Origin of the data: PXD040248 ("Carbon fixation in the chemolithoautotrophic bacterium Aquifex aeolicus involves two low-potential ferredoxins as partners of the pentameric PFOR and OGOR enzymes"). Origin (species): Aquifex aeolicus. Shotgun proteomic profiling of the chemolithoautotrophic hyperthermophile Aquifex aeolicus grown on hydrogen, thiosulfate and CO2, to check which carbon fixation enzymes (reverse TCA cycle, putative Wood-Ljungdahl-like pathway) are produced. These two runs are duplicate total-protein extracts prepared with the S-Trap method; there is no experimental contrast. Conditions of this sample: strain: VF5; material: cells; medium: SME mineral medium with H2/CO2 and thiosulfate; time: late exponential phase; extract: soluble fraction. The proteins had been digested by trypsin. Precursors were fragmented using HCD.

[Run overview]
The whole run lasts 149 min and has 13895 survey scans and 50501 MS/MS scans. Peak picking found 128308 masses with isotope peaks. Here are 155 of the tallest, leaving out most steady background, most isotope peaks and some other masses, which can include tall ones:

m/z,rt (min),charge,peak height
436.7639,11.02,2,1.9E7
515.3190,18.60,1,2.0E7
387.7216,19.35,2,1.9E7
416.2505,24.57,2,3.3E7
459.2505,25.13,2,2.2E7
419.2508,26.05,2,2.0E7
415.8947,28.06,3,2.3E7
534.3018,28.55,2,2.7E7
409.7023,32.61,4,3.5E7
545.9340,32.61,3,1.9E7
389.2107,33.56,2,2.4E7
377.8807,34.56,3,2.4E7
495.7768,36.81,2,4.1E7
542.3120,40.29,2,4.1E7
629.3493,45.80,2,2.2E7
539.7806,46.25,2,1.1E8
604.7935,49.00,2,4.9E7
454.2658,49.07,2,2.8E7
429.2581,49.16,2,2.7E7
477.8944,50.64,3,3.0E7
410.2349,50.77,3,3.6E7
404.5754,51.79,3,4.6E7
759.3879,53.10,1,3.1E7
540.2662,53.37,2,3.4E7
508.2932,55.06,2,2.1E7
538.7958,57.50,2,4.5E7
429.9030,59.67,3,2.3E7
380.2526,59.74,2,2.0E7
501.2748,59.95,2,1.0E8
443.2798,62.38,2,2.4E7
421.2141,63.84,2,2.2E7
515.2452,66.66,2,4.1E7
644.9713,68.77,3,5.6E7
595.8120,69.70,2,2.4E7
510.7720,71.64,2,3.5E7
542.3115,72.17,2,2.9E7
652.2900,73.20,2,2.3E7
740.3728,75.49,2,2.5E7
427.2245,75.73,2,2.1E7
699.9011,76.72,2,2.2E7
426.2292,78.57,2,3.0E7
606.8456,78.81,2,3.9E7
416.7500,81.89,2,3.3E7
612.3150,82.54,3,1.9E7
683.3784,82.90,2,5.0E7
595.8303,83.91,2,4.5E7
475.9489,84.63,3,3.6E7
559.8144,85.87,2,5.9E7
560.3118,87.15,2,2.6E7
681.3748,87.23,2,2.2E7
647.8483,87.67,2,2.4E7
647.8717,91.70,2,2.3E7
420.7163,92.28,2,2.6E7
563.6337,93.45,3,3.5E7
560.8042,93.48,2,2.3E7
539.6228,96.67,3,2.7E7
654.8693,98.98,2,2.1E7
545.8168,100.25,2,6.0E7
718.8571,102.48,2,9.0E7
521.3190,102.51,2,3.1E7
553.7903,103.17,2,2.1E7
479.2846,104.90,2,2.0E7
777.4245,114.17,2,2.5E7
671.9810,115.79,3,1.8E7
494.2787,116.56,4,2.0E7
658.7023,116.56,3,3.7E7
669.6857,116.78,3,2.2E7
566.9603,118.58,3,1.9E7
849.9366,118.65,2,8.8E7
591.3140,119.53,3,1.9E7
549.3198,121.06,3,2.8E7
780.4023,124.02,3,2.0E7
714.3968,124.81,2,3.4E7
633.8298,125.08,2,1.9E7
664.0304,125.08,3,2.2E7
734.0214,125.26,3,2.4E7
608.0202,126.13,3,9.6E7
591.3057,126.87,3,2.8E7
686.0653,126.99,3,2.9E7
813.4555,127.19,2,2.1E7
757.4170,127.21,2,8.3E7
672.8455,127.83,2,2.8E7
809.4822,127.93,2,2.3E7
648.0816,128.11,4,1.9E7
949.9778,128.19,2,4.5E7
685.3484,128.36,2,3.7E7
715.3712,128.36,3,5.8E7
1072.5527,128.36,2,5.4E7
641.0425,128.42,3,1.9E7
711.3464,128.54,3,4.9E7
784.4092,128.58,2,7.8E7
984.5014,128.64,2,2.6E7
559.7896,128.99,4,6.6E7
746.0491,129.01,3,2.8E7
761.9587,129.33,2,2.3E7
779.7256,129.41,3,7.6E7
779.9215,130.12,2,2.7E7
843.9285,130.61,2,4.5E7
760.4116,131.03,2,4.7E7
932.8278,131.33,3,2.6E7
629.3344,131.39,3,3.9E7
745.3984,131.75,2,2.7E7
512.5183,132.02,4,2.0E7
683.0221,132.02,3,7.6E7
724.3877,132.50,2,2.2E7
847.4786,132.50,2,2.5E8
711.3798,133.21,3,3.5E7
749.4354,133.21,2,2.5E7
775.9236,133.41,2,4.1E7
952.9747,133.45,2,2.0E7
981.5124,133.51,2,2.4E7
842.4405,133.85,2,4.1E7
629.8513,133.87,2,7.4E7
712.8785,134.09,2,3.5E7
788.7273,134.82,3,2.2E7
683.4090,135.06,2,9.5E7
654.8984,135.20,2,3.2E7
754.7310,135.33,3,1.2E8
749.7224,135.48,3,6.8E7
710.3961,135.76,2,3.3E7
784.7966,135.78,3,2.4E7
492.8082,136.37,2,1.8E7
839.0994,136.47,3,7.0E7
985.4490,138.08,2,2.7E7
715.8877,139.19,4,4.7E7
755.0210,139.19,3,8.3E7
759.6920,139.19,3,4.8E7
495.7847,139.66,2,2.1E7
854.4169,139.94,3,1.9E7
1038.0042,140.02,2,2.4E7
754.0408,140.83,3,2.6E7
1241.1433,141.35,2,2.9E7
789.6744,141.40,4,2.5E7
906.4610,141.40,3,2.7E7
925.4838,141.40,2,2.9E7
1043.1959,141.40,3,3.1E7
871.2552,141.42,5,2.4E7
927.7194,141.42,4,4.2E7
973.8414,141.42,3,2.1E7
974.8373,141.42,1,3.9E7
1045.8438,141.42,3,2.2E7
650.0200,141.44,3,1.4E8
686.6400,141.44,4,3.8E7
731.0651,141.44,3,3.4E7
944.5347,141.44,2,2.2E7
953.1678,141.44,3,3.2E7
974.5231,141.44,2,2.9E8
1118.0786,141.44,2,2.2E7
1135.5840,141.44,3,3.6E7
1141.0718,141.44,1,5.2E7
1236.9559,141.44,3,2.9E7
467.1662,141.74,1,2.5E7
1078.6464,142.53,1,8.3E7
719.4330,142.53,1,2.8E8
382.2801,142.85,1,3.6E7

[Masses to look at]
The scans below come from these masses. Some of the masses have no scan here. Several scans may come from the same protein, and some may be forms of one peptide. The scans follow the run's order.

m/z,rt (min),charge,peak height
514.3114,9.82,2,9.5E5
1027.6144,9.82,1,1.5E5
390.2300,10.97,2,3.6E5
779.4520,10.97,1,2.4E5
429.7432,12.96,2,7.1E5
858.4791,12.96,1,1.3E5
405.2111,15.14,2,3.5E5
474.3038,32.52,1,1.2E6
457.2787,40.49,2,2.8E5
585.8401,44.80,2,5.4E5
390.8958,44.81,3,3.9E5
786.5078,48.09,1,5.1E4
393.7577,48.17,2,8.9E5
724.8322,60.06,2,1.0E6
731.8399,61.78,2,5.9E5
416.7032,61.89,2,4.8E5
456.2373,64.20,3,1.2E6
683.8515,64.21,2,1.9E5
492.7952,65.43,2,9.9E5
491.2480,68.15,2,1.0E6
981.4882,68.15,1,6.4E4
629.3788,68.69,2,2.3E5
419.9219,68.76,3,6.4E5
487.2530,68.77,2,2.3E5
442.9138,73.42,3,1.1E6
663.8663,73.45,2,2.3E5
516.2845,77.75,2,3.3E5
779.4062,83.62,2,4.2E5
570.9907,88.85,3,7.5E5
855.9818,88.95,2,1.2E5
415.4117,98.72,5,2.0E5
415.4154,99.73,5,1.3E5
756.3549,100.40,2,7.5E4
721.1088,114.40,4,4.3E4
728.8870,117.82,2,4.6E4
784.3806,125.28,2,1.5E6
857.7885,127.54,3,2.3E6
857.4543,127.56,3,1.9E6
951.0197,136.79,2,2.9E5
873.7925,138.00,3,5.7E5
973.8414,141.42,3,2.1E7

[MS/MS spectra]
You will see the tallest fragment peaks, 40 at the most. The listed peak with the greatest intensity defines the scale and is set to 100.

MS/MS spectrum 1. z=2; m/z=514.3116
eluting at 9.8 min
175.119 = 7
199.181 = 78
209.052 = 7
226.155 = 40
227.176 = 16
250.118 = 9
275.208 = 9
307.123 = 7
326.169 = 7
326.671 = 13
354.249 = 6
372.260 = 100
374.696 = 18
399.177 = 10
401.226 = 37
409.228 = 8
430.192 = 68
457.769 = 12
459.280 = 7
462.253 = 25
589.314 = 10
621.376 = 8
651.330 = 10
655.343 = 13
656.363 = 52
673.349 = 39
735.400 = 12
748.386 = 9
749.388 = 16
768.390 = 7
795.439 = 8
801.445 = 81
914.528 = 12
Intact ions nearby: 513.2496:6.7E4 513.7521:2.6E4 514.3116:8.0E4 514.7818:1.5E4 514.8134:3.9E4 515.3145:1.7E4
What each peak is: 275.208 is y2 +KK | 372.260 is y3 +P | 673.349 is y6 +GED | 801.445 is y7 +K | 401.226 is y7^2 | 914.528 is y8 +I | 457.769 is y8^2 | 227.176 is b2 +II | 656.363 is b6 | 354.249 is y3-H2O | 655.343 is y6-H2O | 735.400 is b7-H2O | 199.181 is a2 | 226.155 is PK internal | 430.192 is KGED internal
Putative peptide: IIKGEDPKK
Probability correct: 99%
Competing matches: -

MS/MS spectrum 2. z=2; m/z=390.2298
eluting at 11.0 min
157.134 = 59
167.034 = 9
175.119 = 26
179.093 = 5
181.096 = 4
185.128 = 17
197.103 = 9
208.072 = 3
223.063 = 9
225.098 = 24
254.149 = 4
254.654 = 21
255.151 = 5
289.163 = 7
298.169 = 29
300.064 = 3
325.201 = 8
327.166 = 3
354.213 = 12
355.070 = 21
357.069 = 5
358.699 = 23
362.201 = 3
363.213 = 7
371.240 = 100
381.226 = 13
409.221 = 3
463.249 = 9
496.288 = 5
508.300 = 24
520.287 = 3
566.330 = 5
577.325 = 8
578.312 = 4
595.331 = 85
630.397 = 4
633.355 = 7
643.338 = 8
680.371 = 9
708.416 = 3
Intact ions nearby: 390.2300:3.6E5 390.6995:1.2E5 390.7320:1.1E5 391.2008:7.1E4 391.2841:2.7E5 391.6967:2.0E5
What each peak is: 175.119 is y1 +R | 371.240 is y3 +PV | 508.300 is y4 +H | 254.654 is y4^2 | 595.331 is y5 +S | 298.169 is y5^2 | 708.416 is y6 +L | 185.128 is b2 +AL | 409.221 is b4 +SH | 354.213 is y3-NH3 | 577.325 is y5-H2O | 289.163 is y5-H2O^2 | 254.149 is b3-H2O | 157.134 is a2 | 381.226 is precursor-H2O^2 | 197.103 is SH-CO internal | 225.098 is SH internal
Putative peptide: ALSHPVR
Probability correct: 99%
Competing matches: -

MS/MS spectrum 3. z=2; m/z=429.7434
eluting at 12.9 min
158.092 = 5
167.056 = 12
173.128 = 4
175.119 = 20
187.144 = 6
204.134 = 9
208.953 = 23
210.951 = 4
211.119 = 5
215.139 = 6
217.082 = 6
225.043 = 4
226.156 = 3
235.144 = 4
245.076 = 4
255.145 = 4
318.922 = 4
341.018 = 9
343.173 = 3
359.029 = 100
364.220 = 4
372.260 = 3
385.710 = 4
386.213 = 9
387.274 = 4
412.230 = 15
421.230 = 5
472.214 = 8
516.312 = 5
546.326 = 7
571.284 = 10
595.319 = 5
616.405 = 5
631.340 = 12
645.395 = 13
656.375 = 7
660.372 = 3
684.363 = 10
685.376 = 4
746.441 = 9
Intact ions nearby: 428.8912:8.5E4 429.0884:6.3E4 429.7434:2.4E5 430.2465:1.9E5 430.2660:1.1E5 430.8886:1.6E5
What each peak is: 175.119 is y1 +R | 387.274 is y3 +VL | 516.312 is y4 +E | 631.340 is y5 +D | 343.173 is b3 +ARD | 472.214 is b4 +E | 571.284 is b5 +V | 684.363 is b6 +L | 158.092 is y1-NH3 | 385.710 is y6-NH3^2 | 211.119 is b2-NH3 | 656.375 is a6 | 421.230 is precursor-NH3^2
Putative peptide: ARDEVLR
Probability correct: 99%
Competing matches: -

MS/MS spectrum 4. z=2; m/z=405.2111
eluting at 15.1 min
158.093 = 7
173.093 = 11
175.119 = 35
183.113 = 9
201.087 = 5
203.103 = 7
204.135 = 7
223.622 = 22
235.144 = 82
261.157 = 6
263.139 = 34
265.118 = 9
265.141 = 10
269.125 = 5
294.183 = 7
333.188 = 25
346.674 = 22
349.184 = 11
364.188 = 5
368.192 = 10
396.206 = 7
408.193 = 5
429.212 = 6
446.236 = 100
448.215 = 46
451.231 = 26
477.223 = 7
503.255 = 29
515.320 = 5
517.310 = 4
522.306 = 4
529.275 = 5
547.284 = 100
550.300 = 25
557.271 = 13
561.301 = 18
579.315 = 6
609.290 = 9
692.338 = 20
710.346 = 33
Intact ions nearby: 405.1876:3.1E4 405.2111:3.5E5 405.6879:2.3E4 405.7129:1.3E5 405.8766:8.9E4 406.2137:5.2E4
What each peak is: 175.119 is y1 +R | 349.184 is y3 +SS | 446.236 is y4 +P | 223.622 is y4^2 | 547.284 is y5 +T | 710.346 is y6 +Y | 263.139 is b2 +VY | 364.188 is b3 +T | 158.093 is y1-NH3 | 429.212 is y4-NH3 | 529.275 is y5-H2O | 265.141 is y5-H2O^2 | 692.338 is y6-H2O | 346.674 is y6-H2O^2 | 235.144 is a2 | 396.206 is precursor-H2O^2 | 265.118 is YT internal
Putative peptide: VYTPSSR
Probability correct: 99%
Competing matches: -

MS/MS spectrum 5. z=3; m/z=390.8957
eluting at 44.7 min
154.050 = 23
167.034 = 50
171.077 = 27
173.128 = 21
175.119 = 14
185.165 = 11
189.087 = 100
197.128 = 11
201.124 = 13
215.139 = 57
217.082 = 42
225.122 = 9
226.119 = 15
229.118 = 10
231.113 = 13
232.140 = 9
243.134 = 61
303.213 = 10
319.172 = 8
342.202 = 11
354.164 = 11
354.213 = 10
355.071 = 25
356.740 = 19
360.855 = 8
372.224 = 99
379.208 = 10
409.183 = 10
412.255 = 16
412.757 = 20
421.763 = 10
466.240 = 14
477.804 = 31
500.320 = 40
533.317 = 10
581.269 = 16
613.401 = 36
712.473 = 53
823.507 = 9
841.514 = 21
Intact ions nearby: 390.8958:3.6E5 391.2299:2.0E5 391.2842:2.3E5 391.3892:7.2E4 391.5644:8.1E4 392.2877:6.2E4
What each peak is: 372.224 is y3 +PQK | 500.320 is y4 +K | 613.401 is y5 +I | 712.473 is y6 +V | 356.740 is y6^2 | 841.514 is y7 +E | 477.804 is y8^2 +L | 217.082 is b2 +SE | 354.213 is y3-H2O | 823.507 is y7-H2O | 412.255 is y7-H2O^2 | 533.317 is y9-H2O^2 | 189.087 is a2 | 201.124 is EV-CO internal | 215.139 is EL-CO internal | 225.122 is EL-H2O internal | 226.119 is PQ internal | 229.118 is EV internal | 243.134 is EL internal | 342.202 is LEV internal
Putative peptide: SELEVIKPQK
Probability correct: 99%
Competing matches: -

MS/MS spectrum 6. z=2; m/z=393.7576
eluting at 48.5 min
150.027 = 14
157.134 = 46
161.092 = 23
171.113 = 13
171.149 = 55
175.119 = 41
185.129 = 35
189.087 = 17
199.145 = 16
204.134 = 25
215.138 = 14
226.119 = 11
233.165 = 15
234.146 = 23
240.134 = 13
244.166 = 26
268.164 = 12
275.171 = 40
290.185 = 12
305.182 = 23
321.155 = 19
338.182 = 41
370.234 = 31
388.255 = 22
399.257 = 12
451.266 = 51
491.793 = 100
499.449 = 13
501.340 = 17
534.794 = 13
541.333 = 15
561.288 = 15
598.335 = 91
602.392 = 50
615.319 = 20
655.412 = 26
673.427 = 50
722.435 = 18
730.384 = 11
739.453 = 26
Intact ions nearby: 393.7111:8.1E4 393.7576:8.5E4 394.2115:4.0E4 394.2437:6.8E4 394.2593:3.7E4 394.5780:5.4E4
What each peak is: 204.134 is y2 +GK | 275.171 is y3 +A | 388.255 is y4 +I | 501.340 is y5 +L | 602.392 is y6 +T | 673.427 is y7 +A | 185.129 is b2 +IA | 399.257 is b4 +TL | 655.412 is y7-H2O | 268.164 is b3-H2O | 157.134 is a2
Putative peptide: IATLIAGK
Probability correct: 99%
Competing matches: -

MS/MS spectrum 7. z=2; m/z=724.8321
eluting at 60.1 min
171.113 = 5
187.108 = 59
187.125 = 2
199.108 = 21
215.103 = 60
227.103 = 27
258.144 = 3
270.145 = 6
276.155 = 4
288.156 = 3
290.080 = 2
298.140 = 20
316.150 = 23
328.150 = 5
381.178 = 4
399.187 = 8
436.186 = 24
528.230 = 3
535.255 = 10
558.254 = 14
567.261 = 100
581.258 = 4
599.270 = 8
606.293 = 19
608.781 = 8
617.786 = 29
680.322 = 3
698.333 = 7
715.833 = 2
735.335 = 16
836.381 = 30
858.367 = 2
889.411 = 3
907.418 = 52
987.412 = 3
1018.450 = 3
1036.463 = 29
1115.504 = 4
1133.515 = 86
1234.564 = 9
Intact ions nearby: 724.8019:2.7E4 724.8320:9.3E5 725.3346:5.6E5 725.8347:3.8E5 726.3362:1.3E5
What each peak is: 276.155 is y2 +EK | 436.186 is y3 +C(cam) | 535.255 is y4 +V | 606.293 is y5 +A | 735.335 is y6 +E | 836.381 is y7 +T | 907.418 is y8 +A | 1036.463 is y9 +E | 1133.515 is y10 +P | 567.261 is y10^2 | 1234.564 is y11 +T | 617.786 is y11^2 | 215.103 is b2 +DV | 316.150 is b3 +T | 258.144 is y2-H2O | 889.411 is y8-H2O | 1018.450 is y9-H2O | 1115.504 is y10-H2O | 558.254 is y10-H2O^2 | 608.781 is y11-H2O^2 | 298.140 is b3-H2O | 187.108 is a2 | 288.156 is a3 | 715.833 is precursor-H2O^2 | 171.113 is AV internal | 199.108 is TP internal | 227.103 is PE internal | 290.080 is C(cam)E internal | 328.150 is TPE internal | 399.187 is TPEA internal | 528.230 is PEATE internal | 599.270 is PEATEA internal
Putative peptide: DVTPEATEAVC(cam)EK
Probability correct: 99%
Competing matches: -

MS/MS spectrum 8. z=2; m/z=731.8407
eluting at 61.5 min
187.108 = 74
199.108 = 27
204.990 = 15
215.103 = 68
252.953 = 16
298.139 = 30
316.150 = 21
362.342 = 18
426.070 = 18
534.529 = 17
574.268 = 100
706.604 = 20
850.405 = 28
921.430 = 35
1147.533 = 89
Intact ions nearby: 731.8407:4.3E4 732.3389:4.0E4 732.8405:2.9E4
What each peak is: 850.405 is y7 | 921.430 is y8 +A | 1147.533 is y10 +PE | 574.268 is y10^2 | 215.103 is b2 +DV | 316.150 is b3 +T | 298.139 is b3-H2O | 187.108 is a2 | 199.108 is TP internal
Putative peptide: DVTPEATE(me)AVC(cam)EK
Probability correct: 20%
Competing matches: DVTPEATEAVC(cam)E(me)K, probability 20%; anything else, probability 60%
Same sequence; the site is what is uncertain.

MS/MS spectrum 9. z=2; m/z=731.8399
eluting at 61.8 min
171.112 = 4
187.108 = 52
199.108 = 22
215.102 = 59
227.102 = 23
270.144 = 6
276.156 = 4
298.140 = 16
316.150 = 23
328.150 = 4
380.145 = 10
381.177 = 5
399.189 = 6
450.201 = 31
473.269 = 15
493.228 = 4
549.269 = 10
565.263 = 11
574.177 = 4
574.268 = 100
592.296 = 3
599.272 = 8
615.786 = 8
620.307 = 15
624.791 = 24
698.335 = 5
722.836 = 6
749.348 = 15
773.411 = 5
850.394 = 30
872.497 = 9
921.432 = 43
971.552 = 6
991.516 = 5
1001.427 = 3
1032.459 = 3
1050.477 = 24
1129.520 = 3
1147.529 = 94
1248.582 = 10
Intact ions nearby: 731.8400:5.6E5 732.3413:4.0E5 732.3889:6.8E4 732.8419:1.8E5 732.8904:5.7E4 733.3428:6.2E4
Against scan 7, the neutral mass is about 14.02 Da heavier. Recurring here: that scan's b2, b3 and y2. Shifted by that mass: that scan's y3 to 450.201, y4 to 549.269, y5 to 620.307, y6 to 749.348, y7 to 850.394.
What each peak is: 276.156 is y2 +EK | 450.201 is y3 +C(pam) | 549.269 is y4 +V | 620.307 is y5 +A | 749.348 is y6 +E | 850.394 is y7 +T | 921.432 is y8 +A | 1050.477 is y9 +E | 1147.529 is y10 +P | 574.268 is y10^2 | 1248.582 is y11 +T | 624.791 is y11^2 | 215.102 is b2 +DV | 316.150 is b3 +T | 1032.459 is y9-H2O | 1129.520 is y10-H2O | 565.263 is y10-H2O^2 | 615.786 is y11-H2O^2 | 298.140 is b3-H2O | 187.108 is a2 | 722.836 is precursor-H2O^2 | 171.112 is AV internal | 199.108 is TP internal | 227.102 is PE internal | 328.150 is TPE internal | 399.189 is TPEA internal
Putative peptide: DVTPEATEAVC(pam)EK
Probability correct: 90%
Competing matches: -

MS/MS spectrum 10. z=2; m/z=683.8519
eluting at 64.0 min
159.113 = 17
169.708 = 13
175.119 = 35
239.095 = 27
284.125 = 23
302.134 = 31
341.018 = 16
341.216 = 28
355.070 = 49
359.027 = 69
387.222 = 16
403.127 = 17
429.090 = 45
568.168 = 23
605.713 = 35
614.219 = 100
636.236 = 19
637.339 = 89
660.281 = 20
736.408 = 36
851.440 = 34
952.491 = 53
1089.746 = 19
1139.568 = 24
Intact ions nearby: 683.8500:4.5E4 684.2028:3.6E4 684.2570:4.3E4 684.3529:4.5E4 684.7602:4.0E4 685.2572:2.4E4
What each peak is: 175.119 is y1 +R | 637.339 is y5 | 736.408 is y6 +V | 851.440 is y7 +D | 952.491 is y8 +T | 302.134 is b3 +VSD | 284.125 is b3-H2O | 159.113 is a2
Putative peptide: VSDLTDVPHVER
Probability correct: 99%
Competing matches: -

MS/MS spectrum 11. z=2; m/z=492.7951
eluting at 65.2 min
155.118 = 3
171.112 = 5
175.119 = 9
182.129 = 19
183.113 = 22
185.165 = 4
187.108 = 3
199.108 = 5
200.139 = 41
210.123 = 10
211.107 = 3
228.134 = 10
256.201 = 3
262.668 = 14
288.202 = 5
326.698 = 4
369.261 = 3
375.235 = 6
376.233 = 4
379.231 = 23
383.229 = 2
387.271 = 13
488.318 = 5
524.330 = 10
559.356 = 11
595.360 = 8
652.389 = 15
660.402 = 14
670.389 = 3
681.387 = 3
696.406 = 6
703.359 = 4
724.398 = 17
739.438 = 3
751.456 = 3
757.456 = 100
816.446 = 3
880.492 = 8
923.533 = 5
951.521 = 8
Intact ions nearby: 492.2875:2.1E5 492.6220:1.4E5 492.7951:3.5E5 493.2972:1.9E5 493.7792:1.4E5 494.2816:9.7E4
What each peak is: 175.119 is y1 +R | 375.235 is y3 +LS | 488.318 is y4 +I | 559.356 is y5 +A | 660.402 is y6 +T | 757.456 is y7 +P | 379.231 is y7^2 | 228.134 is b2 +QV | 210.123 is b2-H2O | 211.107 is b2-NH3 | 200.139 is a2 | 171.112 is PT-CO internal | 199.108 is PT internal | 383.229 is PTAI internal
Putative peptide: QVPTAILSR
Probability correct: 98%
Competing matches: -
Likely also present: LVRPEEVGAHVLR [z=3] - 288.202 is y2 | 369.261 is b3 | 387.271 is y3 | 524.330 is y4 | 595.360 is b5 | 652.389 is y6 | 724.398 is b6 | 751.456 is y7 | 880.492 is b8 | 951.521 is b9

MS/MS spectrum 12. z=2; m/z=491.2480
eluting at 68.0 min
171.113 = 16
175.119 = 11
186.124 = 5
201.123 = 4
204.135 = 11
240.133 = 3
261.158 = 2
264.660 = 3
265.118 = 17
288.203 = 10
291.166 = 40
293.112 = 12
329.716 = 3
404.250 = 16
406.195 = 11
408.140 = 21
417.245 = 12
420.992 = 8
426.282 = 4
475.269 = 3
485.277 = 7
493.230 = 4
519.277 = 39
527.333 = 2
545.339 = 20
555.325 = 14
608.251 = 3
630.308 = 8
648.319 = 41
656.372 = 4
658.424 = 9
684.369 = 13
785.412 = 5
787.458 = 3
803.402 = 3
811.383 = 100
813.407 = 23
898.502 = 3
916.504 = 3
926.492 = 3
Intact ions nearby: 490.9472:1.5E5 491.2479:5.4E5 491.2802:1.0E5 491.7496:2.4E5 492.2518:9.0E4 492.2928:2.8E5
What each peak is: 204.135 is y2 +GK | 291.166 is y3 +S | 404.250 is y4 +I | 519.277 is y5 +D | 648.319 is y6 +E | 811.383 is y7 +Y | 406.195 is y7^2 | 171.113 is b2 +GI | 186.124 is y2-H2O | 630.308 is y6-H2O | 201.123 is IS internal | 265.118 is YE-CO internal | 293.112 is YE internal | 408.140 is YED internal
Putative peptide: GIYEDISGK
Probability correct: 99%
Competing matches: -
Likely also present: RLVGEEEIKELR [z=3] - 175.119 is y1 | 288.203 is y2 | 417.245 is y3 | 426.282 is b4 | 545.339 is y4 | 555.325 is b5 | 658.424 is y5 | 684.369 is b6 | 813.407 is b7 | 916.504 is y7 | 926.492 is b8

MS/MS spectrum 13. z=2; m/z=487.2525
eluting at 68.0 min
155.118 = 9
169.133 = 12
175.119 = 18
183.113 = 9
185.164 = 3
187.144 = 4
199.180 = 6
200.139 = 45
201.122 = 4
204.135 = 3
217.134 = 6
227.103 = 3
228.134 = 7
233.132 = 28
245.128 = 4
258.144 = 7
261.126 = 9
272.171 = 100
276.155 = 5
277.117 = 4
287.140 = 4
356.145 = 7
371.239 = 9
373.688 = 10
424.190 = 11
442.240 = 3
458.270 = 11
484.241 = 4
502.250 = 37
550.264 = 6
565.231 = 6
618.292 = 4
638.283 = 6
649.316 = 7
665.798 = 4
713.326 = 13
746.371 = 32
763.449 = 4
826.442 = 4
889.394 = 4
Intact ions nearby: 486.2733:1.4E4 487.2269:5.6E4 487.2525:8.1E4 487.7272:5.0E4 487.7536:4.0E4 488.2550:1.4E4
What each peak is: 276.155 is y2 +EK | 502.250 is y4 +PE | 649.316 is y5 +F | 746.371 is y6 +P | 373.688 is y6^2 | 228.134 is b2 +NL | 258.144 is y2-H2O | 484.241 is y4-H2O | 200.139 is a2 | 356.145 is PEE internal
Putative peptide: NLPFPEEK
Probability correct: 80%
Competing matches: anything else, probability 20%

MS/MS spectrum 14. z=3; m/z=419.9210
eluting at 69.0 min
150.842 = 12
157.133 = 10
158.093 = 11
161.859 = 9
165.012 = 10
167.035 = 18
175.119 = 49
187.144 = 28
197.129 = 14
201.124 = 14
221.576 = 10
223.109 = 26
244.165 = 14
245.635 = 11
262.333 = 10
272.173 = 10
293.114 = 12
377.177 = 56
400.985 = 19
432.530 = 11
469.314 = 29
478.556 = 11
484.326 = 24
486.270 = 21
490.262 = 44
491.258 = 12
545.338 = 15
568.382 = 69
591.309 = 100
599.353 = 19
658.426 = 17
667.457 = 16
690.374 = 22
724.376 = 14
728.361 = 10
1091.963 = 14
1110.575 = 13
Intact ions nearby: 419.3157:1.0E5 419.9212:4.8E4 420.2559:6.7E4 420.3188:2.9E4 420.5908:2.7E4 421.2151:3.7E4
What each peak is: 175.119 is y1 +R | 377.177 is y3 +SD | 490.262 is y4 +I | 245.635 is y4^2 | 591.309 is y5 +T | 690.374 is y6 +V | 469.314 is b5 | 568.382 is b6 +V | 667.457 is b7 +V | 158.093 is y1-NH3 | 201.124 is VT internal
Putative peptide: KAVIGVVTISDR
Probability correct: 99%
Competing matches: -

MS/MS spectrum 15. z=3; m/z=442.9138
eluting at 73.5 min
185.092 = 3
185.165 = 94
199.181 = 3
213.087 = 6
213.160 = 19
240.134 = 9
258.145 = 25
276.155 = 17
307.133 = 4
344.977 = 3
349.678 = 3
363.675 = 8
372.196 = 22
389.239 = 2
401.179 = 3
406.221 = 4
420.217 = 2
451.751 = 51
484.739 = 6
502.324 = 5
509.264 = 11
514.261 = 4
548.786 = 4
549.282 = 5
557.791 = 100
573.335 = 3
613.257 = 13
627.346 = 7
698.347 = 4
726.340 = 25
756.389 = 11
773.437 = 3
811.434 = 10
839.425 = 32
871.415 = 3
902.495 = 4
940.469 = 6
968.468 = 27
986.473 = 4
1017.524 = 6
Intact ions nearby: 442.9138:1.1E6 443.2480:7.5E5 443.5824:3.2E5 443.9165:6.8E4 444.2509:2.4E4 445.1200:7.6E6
What each peak is: 276.155 is y2 +EK | 389.239 is y3 +I | 502.324 is y4 +L | 902.495 is y7 +ERD | 451.751 is y7^2 | 1017.524 is y8 +D | 509.264 is y8^2 | 557.791 is y9^2 +P | 372.196 is y9^3 | 213.160 is b2 +VI | 258.145 is y2-H2O | 548.786 is y9-H2O^2 | 549.282 is y9-NH3^2 | 185.165 is a2 | 185.092 is PD-CO internal | 213.087 is PD internal | 401.179 is DER internal | 514.261 is ERDL internal | 613.257 is PDERD internal | 726.340 is PDERDL internal
Putative peptide: VIPDERDLIEK
Probability correct: 99%
Competing matches: -

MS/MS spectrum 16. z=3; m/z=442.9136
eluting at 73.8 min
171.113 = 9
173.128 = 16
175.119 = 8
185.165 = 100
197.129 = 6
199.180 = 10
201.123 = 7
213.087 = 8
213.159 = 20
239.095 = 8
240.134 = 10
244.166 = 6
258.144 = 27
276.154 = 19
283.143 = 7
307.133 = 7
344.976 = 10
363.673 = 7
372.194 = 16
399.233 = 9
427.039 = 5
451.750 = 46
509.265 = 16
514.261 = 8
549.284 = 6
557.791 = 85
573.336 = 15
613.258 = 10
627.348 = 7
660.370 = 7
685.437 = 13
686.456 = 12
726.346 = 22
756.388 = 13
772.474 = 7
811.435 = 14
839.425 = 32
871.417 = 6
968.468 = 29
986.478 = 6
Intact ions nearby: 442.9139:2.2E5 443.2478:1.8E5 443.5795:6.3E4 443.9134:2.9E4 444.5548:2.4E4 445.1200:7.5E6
The same precursor as scan 15 and at about the same time. Recurring here: scan 15's b2, y2, y7^2, y8^2, y9^2 and y9^3.
What each peak is: 276.154 is y2 +EK | 451.750 is y7^2 | 509.265 is y8^2 +D | 557.791 is y9^2 +P | 372.194 is y9^3 | 213.159 is b2 +VI | 258.144 is y2-H2O | 185.165 is a2 | 213.087 is PD internal | 514.261 is ERDL internal | 613.258 is PDERD internal | 726.346 is PDERDL internal
Putative peptide: VIPDERDLIEK
Probability correct: 90%
Competing matches: -

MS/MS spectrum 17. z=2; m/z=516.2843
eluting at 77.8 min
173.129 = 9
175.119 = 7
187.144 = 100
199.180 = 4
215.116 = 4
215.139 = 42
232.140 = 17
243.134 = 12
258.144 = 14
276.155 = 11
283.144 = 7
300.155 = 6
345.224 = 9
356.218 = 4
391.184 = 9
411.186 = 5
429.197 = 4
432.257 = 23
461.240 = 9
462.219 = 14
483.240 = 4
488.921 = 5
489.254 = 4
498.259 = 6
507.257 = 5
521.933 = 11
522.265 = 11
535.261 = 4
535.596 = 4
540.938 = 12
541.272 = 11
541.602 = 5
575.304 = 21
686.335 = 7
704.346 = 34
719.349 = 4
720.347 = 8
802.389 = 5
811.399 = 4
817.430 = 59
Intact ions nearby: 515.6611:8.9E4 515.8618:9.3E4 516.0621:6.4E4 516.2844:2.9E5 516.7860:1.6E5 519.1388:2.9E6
What each peak is: 276.155 is y2 +EK | 391.184 is y3 +D | 462.219 is y4 +A | 575.304 is y5 +L | 704.346 is y6 +E | 817.430 is y7 +I | 215.139 is b2 +TL | 258.144 is y2-H2O | 686.335 is y6-H2O | 187.144 is a2 | 243.134 is IE internal | 300.155 is LAD internal | 356.218 is LIE internal | 429.197 is ELAD internal
Putative peptide: TLIELADEK
Probability correct: 99%
Competing matches: -

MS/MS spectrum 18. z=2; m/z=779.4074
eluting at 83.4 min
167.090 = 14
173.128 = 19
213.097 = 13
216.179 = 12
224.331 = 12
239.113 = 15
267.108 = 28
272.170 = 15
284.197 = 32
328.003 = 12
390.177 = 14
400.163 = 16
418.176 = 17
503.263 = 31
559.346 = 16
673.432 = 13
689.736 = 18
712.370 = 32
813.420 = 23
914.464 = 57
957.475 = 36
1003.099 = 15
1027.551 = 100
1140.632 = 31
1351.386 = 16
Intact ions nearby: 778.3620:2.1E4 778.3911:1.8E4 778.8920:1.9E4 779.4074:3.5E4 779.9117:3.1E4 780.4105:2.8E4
What each peak is: 272.170 is y2 +PR | 712.370 is y8 | 813.420 is y9 +T | 914.464 is y10 +T | 1027.551 is y11 +L | 1140.632 is y12 +I | 418.176 is b4 | 400.163 is b4-H2O | 390.177 is a4
Putative peptide: GC(cam)SLILTTGGTGPAPR
Probability correct: 90%
Competing matches: -

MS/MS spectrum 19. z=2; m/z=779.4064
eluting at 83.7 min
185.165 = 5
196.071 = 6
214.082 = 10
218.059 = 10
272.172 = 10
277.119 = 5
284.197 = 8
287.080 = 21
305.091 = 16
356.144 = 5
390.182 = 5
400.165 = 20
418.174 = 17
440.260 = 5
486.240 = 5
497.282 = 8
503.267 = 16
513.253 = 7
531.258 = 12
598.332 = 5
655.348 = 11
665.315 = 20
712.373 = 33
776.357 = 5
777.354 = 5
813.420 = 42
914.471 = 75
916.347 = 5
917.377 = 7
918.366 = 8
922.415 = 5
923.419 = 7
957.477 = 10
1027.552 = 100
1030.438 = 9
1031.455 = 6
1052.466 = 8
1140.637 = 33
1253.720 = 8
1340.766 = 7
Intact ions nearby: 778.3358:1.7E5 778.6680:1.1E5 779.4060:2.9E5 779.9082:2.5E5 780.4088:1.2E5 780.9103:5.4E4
The same precursor as scan 18 and at about the same time. Recurring here: that scan's b4, y2, y8, y9, y10, y11 and y12.
What each peak is: 272.172 is y2 +PR | 440.260 is y4 +PA | 497.282 is y5 +G | 598.332 is y6 +T | 655.348 is y7 +G | 712.373 is y8 +G | 813.420 is y9 +T | 914.471 is y10 +T | 1027.552 is y11 +L | 1140.637 is y12 +I | 1253.720 is y13 +L | 218.059 is b2 +GC(cam) | 305.091 is b3 +S | 418.174 is b4 +L | 531.258 is b5 +I | 287.080 is b3-H2O | 400.165 is b4-H2O | 513.253 is b5-H2O | 390.182 is a4 | 503.267 is a5
Putative peptide: GC(cam)SLILTTGGTGPAPR
Probability correct: 99%
Competing matches: -

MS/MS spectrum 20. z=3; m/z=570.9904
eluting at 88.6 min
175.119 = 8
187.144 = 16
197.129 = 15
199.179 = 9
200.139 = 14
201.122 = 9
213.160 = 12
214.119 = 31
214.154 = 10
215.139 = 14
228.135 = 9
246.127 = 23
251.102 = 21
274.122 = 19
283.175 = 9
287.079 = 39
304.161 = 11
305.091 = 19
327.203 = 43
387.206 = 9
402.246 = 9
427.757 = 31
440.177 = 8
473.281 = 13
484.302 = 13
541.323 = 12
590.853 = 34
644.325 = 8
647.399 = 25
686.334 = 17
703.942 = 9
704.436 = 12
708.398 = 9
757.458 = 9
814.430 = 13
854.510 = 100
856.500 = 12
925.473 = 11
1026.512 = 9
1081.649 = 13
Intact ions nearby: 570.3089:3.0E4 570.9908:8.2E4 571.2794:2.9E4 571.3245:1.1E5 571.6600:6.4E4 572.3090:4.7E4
What each peak is: 757.458 is y7 | 854.510 is y8 +P | 427.757 is y8^2 | 484.302 is y9^2 +L | 541.323 is y10^2 +N | 590.853 is y11^2 +V | 647.399 is y12^2 +I | 703.942 is y13^2 +L | 305.091 is b3 +GSC(cam) | 287.079 is b3-H2O | 200.139 is NL-CO internal | 201.122 is SI internal | 213.160 is IV internal | 214.119 is VN internal | 228.135 is NL internal | 246.127 is C(cam)L-CO internal | 274.122 is C(cam)L internal | 283.175 is PGK internal | 327.203 is IVN internal | 387.206 is C(cam)LI internal
Putative peptide: GSC(cam)LIVNLPGKPQSIK
Probability correct: 90%
Competing matches: -

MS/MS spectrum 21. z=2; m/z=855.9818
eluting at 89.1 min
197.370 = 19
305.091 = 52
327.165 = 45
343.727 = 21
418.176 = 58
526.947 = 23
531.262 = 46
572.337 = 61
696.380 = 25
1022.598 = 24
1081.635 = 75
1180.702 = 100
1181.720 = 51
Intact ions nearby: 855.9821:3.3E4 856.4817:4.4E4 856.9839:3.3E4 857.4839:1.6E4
What each peak is: 572.337 is y5 | 1081.635 is y10 | 1180.702 is y11 +V | 305.091 is b3 +GSC(cam) | 418.176 is b4 +L | 531.262 is b5 +I
Putative peptide: GSC(cam)LIVNLPGKPQSIK
Probability correct: 90%
Competing matches: -

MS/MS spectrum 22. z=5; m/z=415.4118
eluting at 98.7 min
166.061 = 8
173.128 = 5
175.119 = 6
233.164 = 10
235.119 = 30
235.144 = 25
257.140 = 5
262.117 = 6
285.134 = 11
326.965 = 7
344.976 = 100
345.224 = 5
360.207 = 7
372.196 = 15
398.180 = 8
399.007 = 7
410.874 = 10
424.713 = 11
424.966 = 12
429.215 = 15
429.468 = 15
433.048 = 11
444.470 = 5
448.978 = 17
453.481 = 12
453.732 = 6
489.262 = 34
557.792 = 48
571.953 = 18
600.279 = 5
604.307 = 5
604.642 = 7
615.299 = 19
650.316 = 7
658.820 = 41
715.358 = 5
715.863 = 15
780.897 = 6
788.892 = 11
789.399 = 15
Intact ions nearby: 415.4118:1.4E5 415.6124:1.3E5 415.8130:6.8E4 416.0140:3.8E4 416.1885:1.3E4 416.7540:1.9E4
What each peak is: 175.119 is y1 +R | 489.262 is y7^2 | 557.792 is y8^2 +H | 372.196 is y8^3 | 615.299 is y9^2 +N(deam) | 658.820 is y10^2 +S | 715.358 is y11^2 +L | 788.892 is y12^2 +F | 571.953 is y13^3 +H | 604.307 is y14^3 +P | 235.144 is a2 | 398.180 is YPH internal | 604.642 is y14^3 M+1 | 789.399 is y12^2 M+1
Putative peptide: VYPHFLSN(deam)HLREEFQR
Probability correct: 98%
Competing matches: -

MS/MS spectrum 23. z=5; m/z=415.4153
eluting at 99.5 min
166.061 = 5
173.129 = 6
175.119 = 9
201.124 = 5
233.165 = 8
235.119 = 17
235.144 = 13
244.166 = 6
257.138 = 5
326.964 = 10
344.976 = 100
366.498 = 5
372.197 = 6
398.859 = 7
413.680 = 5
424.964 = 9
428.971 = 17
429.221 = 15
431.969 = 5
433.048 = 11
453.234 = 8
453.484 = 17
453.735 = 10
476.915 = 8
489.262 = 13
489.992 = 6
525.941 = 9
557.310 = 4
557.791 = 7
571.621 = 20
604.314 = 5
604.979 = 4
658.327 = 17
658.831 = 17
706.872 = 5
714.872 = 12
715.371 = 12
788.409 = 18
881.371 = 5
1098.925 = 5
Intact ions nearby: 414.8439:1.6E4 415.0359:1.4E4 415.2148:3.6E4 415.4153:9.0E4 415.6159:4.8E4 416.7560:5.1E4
What each peak is: 175.119 is y1 +R | 489.262 is y7^2 | 557.791 is y8^2 +H | 372.197 is y8^3 | 658.327 is y10^2 +SN | 714.872 is y11^2 +L | 476.915 is y11^3 | 788.409 is y12^2 +F | 525.941 is y12^3 | 571.621 is y13^3 +H | 235.144 is a2 | 658.831 is y10^2 M+1 | 715.371 is y11^2 M+1
Putative peptide: VYPHFLSNHLREEFQR selected as M+1
Probability correct: 90%
Competing matches: -

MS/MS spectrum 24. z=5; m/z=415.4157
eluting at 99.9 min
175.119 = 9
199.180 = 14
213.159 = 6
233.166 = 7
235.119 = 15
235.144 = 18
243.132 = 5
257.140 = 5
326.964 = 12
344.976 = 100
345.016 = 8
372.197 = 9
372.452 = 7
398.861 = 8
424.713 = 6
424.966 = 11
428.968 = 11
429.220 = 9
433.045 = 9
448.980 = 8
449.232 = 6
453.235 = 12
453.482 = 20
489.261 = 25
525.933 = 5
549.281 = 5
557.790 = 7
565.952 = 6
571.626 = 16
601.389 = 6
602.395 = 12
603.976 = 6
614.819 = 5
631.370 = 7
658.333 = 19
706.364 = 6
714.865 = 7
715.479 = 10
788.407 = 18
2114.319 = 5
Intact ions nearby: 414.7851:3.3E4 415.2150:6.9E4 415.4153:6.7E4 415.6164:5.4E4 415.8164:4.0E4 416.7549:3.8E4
What each peak is: 175.119 is y1 +R | 489.261 is y7^2 | 557.790 is y8^2 +H | 372.197 is y8^3 | 614.819 is y9^2 +N | 658.333 is y10^2 +S | 714.865 is y11^2 +L | 788.407 is y12^2 +F | 525.933 is y12^3 | 571.626 is y13^3 +H | 603.976 is y14^3 +P | 549.281 is y8-NH3^2 | 706.364 is y11-NH3^2 | 235.144 is a2
Putative peptide: VYPHFLSNHLREEFQR selected as M+1
Probability correct: 99%
Competing matches: -

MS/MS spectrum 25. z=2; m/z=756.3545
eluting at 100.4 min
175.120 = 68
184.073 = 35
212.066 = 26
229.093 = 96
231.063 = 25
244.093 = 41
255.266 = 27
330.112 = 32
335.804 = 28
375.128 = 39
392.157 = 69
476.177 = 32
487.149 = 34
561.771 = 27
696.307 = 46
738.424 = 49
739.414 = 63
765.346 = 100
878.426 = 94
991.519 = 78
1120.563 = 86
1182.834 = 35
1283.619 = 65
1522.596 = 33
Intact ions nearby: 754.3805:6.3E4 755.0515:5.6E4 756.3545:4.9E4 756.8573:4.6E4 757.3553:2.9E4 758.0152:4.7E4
What each peak is: 765.346 is y6 | 878.426 is y7 +I | 991.519 is y8 +L | 1120.563 is y9 +E | 1283.619 is y10 +Y | 229.093 is b2 +NN | 392.157 is b3 +Y | 212.066 is b2-NH3 | 375.128 is b3-NH3
Putative peptide: NNYELIC(cam)EDITK
Probability correct: 90%
Competing matches: -

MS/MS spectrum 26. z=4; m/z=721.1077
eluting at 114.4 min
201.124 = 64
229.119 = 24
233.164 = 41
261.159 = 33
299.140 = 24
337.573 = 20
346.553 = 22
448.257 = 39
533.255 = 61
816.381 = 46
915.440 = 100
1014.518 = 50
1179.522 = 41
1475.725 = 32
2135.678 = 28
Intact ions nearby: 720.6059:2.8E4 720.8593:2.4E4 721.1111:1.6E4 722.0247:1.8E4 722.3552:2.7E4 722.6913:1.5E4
What each peak is: none
Putative peptide: no peptide assigned

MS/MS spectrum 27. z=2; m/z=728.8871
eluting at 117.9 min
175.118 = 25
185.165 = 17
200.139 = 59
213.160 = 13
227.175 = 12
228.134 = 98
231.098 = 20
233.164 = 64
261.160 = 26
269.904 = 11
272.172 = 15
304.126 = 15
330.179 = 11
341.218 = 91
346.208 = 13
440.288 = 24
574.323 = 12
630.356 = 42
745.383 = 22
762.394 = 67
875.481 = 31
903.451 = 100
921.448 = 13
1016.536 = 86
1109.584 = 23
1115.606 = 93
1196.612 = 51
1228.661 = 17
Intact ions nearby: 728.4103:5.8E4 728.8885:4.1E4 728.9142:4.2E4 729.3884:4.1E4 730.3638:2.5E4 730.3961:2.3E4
What each peak is: 346.208 is y3 +QAK | 574.323 is y5 +DI | 762.394 is y7 +ST | 875.481 is y8 +I | 1109.584 is y10 +SF | 1196.612 is y11 +S | 261.160 is b2 +IF | 200.139 is y2-H2O | 745.383 is y7-NH3 | 330.179 is b3-H2O | 233.164 is a2
Putative peptide: IFSSFISTDIQAK
Probability correct: 99%
Competing matches: -

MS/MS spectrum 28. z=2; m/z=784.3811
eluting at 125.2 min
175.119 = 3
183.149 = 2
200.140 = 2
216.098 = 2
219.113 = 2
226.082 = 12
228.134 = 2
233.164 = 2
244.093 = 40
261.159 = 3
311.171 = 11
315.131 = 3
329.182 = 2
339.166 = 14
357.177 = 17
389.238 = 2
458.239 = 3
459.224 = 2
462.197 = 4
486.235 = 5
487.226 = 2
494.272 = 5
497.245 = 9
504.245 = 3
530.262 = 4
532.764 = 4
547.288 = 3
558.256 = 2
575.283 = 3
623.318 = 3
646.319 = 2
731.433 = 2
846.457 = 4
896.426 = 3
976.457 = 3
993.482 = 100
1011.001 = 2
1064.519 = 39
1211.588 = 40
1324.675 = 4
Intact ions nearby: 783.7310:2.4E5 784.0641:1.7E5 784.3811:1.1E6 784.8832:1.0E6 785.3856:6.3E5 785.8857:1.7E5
What each peak is: 175.119 is y1 +R | 494.272 is y4 +GVY | 623.318 is y5 +E | 896.426 is y7 +IC(cam) | 993.482 is y8 +P | 497.245 is y8^2 | 1064.519 is y9 +A | 532.764 is y9^2 | 1211.588 is y10 +F | 1324.675 is y11 +I | 244.093 is b2 +EN | 357.177 is b3 +I | 504.245 is b4 +F | 575.283 is b5 +A | 976.457 is y8-NH3 | 226.082 is b2-H2O | 339.166 is b3-H2O | 486.235 is b4-H2O | 558.256 is b5-NH3 | 216.098 is a2 | 329.182 is a3 | 547.288 is a5 | 200.140 is NI-CO internal | 219.113 is FA internal | 228.134 is NI internal | 233.164 is IF-CO internal | 261.159 is IF internal
Putative peptide: ENIFAPIC(cam)EGVYR
Probability correct: 99%
Competing matches: -

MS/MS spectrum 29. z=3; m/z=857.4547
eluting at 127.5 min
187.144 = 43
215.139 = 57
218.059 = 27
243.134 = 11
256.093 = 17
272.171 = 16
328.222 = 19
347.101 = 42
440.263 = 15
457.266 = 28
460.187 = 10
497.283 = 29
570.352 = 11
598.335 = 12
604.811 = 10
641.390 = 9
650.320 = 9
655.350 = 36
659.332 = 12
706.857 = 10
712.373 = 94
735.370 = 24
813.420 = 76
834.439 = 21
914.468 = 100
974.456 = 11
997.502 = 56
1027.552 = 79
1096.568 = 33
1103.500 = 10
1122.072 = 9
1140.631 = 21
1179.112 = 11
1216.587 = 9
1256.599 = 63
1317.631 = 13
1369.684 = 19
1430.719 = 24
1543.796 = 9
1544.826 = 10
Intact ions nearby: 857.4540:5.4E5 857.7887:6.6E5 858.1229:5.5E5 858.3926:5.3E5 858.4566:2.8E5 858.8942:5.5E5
Compared with scan 18, this peptide measures about 1012.54 Da heavier. Shared peaks include scan 18's y2, y8, y9, y10, y11 and y12. Shifted by that mass: scan 18's b4 to 1430.719 (b13 here).
What each peak is: 272.171 is y2 +PR | 440.263 is y4 +PA | 497.283 is y5 +G | 598.335 is y6 +T | 655.350 is y7 +G | 712.373 is y8 +G | 813.420 is y9 +T | 914.468 is y10 +T | 1027.552 is y11 +L | 1140.631 is y12 +I | 1122.072 is y22^2 | 215.139 is b2 +TL | 328.222 is b3 +I | 457.266 is b4 +E | 570.352 is b5 +L | 641.390 is b6 +A | 1317.631 is b12 | 1430.719 is b13 +L | 1543.796 is b14 +I | 834.439 is y17-H2O^2 | 650.320 is b12-H2O^2 | 706.857 is b13-H2O^2 | 187.144 is a2 | 243.134 is IE internal
Putative peptide: TLIELADEKGC(cam)SLILTTGGTGPAPR
Probability correct: 99%
Competing matches: -
Likely also present: GC(cam)EIC(cam)VYVC(cam)SDLLK [z=2] - 218.059 is b2 | 347.101 is b3 | 460.187 is b4 | 735.370 is y6 | 997.502 is y8 | 1096.568 is y9 | 1256.599 is y10 | 1369.684 is y11

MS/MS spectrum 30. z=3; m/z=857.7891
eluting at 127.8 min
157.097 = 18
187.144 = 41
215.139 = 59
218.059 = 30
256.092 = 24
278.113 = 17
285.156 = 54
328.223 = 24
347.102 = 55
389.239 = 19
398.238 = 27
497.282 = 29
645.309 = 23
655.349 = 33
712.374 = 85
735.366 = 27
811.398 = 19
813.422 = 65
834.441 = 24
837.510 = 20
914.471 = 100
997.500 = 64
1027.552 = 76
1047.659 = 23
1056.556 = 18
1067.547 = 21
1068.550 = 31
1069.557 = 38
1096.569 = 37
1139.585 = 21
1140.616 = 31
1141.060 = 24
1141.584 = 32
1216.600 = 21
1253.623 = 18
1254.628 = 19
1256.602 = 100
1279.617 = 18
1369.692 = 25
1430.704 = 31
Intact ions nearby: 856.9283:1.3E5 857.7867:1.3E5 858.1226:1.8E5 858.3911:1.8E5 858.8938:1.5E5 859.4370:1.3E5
What each peak is: 497.282 is y5 | 655.349 is y7 +GT | 712.374 is y8 +G | 813.422 is y9 +T | 914.471 is y10 +T | 1027.552 is y11 +L | 215.139 is b2 +TL | 328.223 is b3 +I | 834.441 is y17-H2O^2 | 1141.584 is b23-NH3^2 | 187.144 is a2 | 218.059 is GC(cam) internal
Putative peptide: TLIELADEKGC(cam)SLILTTGGTGPAPR selected as M+1
Probability correct: 90%
Competing matches: -

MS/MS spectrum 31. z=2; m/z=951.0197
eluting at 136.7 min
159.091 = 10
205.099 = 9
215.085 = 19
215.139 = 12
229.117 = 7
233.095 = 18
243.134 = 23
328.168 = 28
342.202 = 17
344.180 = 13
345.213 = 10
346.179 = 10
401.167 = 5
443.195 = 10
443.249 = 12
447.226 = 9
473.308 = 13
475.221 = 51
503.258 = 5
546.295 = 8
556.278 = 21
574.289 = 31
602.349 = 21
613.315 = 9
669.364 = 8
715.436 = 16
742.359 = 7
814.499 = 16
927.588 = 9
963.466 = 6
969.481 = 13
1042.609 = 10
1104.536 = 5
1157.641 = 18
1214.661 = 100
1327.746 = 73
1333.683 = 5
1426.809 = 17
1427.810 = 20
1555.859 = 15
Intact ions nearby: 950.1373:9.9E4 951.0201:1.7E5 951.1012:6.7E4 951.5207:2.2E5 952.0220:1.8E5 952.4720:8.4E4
What each peak is: 473.308 is y4 | 602.349 is y5 +E | 715.436 is y6 +I | 814.499 is y7 +V | 927.588 is y8 +I | 1042.609 is y9 +D | 1157.641 is y10 +D | 1214.661 is y11 +G | 1327.746 is y12 +I | 1426.809 is y13 +V | 1555.859 is y14 +E | 233.095 is b2 +MT | 346.179 is b3 +I | 475.221 is b4 +E | 574.289 is b5 +V | 215.085 is b2-H2O | 328.168 is b3-H2O | 556.278 is b5-H2O | 669.364 is b6-H2O | 205.099 is a2 | 447.226 is a4 | 546.295 is a5 | 215.139 is TI internal | 229.117 is EV internal | 243.134 is IE internal | 342.202 is IEV internal | 344.180 is TIE internal | 401.167 is IGDD internal | 443.249 is TIEV internal | 1427.810 is y13 M+1
Putative peptide: MTIEVIGDDIVIEQVVK
Probability correct: 99%
Competing matches: -

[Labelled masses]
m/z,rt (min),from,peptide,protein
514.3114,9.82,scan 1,IIKGEDPKK,gpsA
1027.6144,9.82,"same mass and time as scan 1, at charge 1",IIKGEDPKK,gpsA
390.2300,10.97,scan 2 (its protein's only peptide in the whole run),ALSHPVR,ArsR family transcriptional regulator (A0A7C5QI15) (rests on one peptide)
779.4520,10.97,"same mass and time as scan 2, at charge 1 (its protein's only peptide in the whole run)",ALSHPVR,ArsR family transcriptional regulator (A0A7C5QI15) (rests on one peptide)
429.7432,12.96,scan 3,ARDEVLR,ilvH
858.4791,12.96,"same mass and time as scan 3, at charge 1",ARDEVLR,ilvH
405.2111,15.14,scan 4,VYTPSSR,ilvH
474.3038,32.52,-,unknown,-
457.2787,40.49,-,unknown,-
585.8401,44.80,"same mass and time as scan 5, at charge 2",SELEVIKPQK,ilvH
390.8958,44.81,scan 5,SELEVIKPQK,ilvH
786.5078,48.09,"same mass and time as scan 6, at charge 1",IATLIAGK,ilvH
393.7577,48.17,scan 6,IATLIAGK,ilvH
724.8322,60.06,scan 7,DVTPEATEAVC(cam)EK,mog
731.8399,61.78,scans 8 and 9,DVTPEATEAVC(pam)EK,mog
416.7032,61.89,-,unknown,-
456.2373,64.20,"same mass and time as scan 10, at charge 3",VSDLTDVPHVER,ilvH
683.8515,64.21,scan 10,VSDLTDVPHVER,ilvH
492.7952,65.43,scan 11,QVPTAILSR,mog
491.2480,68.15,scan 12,GIYEDISGK,mog
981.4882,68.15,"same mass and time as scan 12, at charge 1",GIYEDISGK,mog
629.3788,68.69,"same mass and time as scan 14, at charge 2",KAVIGVVTISDR,mog
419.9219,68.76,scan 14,KAVIGVVTISDR,mog
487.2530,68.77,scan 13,NLPFPEEK (uncertain),"mtfA, if the peptide is right"
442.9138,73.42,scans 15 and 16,VIPDERDLIEK,mog
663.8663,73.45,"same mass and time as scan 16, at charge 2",VIPDERDLIEK,mog
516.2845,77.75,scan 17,TLIELADEK,mog
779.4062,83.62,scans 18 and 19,GC(cam)SLILTTGGTGPAPR,mog
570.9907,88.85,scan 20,GSC(cam)LIVNLPGKPQSIK,mog
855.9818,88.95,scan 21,GSC(cam)LIVNLPGKPQSIK,mog
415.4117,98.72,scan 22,VYPHFLSN(deam)HLREEFQR,gpsA
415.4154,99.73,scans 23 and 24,VYPHFLSNHLREEFQR selected as M+1,gpsA
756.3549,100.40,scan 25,NNYELIC(cam)EDITK,mtfA
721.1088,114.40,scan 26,unknown,-
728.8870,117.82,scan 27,IFSSFISTDIQAK,mtfA
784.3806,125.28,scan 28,ENIFAPIC(cam)EGVYR,gpsA
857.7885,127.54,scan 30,TLIELADEKGC(cam)SLILTTGGTGPAPR selected as M+1,mog
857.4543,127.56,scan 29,TLIELADEKGC(cam)SLILTTGGTGPAPR,mog
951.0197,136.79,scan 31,MTIEVIGDDIVIEQVVK,ilvH
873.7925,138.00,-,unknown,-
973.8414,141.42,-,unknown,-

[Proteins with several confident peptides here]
- Scans 1, 22, 23, 24 and 28: 3 peptides of Glycerol-3-phosphate dehydrogenase [NAD(P)+] (gpsA, O67555). These scans cover residues 287-324 of its 324 residues.
- Scans 3, 4, 5, 6, 10 and 31: 6 peptides of Acetolactate synthase small subunit (ilvH, O67703). These scans cover residues 8-17, 44-51, 71-87, 98-109 and 116-129 of its 192 residues.
- Scans 7, 9, 11, 12, 14, 15, 16, 17, 18, 19, 20, 21, 29 and 30: 9 peptides of Molybdopterin adenylyltransferase (mog, O66472). These scans cover residues 5-16, 20-28, 48-96, 112-120 and 127-142 of its 178 residues. Scan 8 may belong here too.
- Scans 25 and 27: 2 peptides of Mannosyltransferase A (mtfA, O67183). These scans cover residues 24-35 and 173-185 of its 588 residues. Scan 13 may belong here too.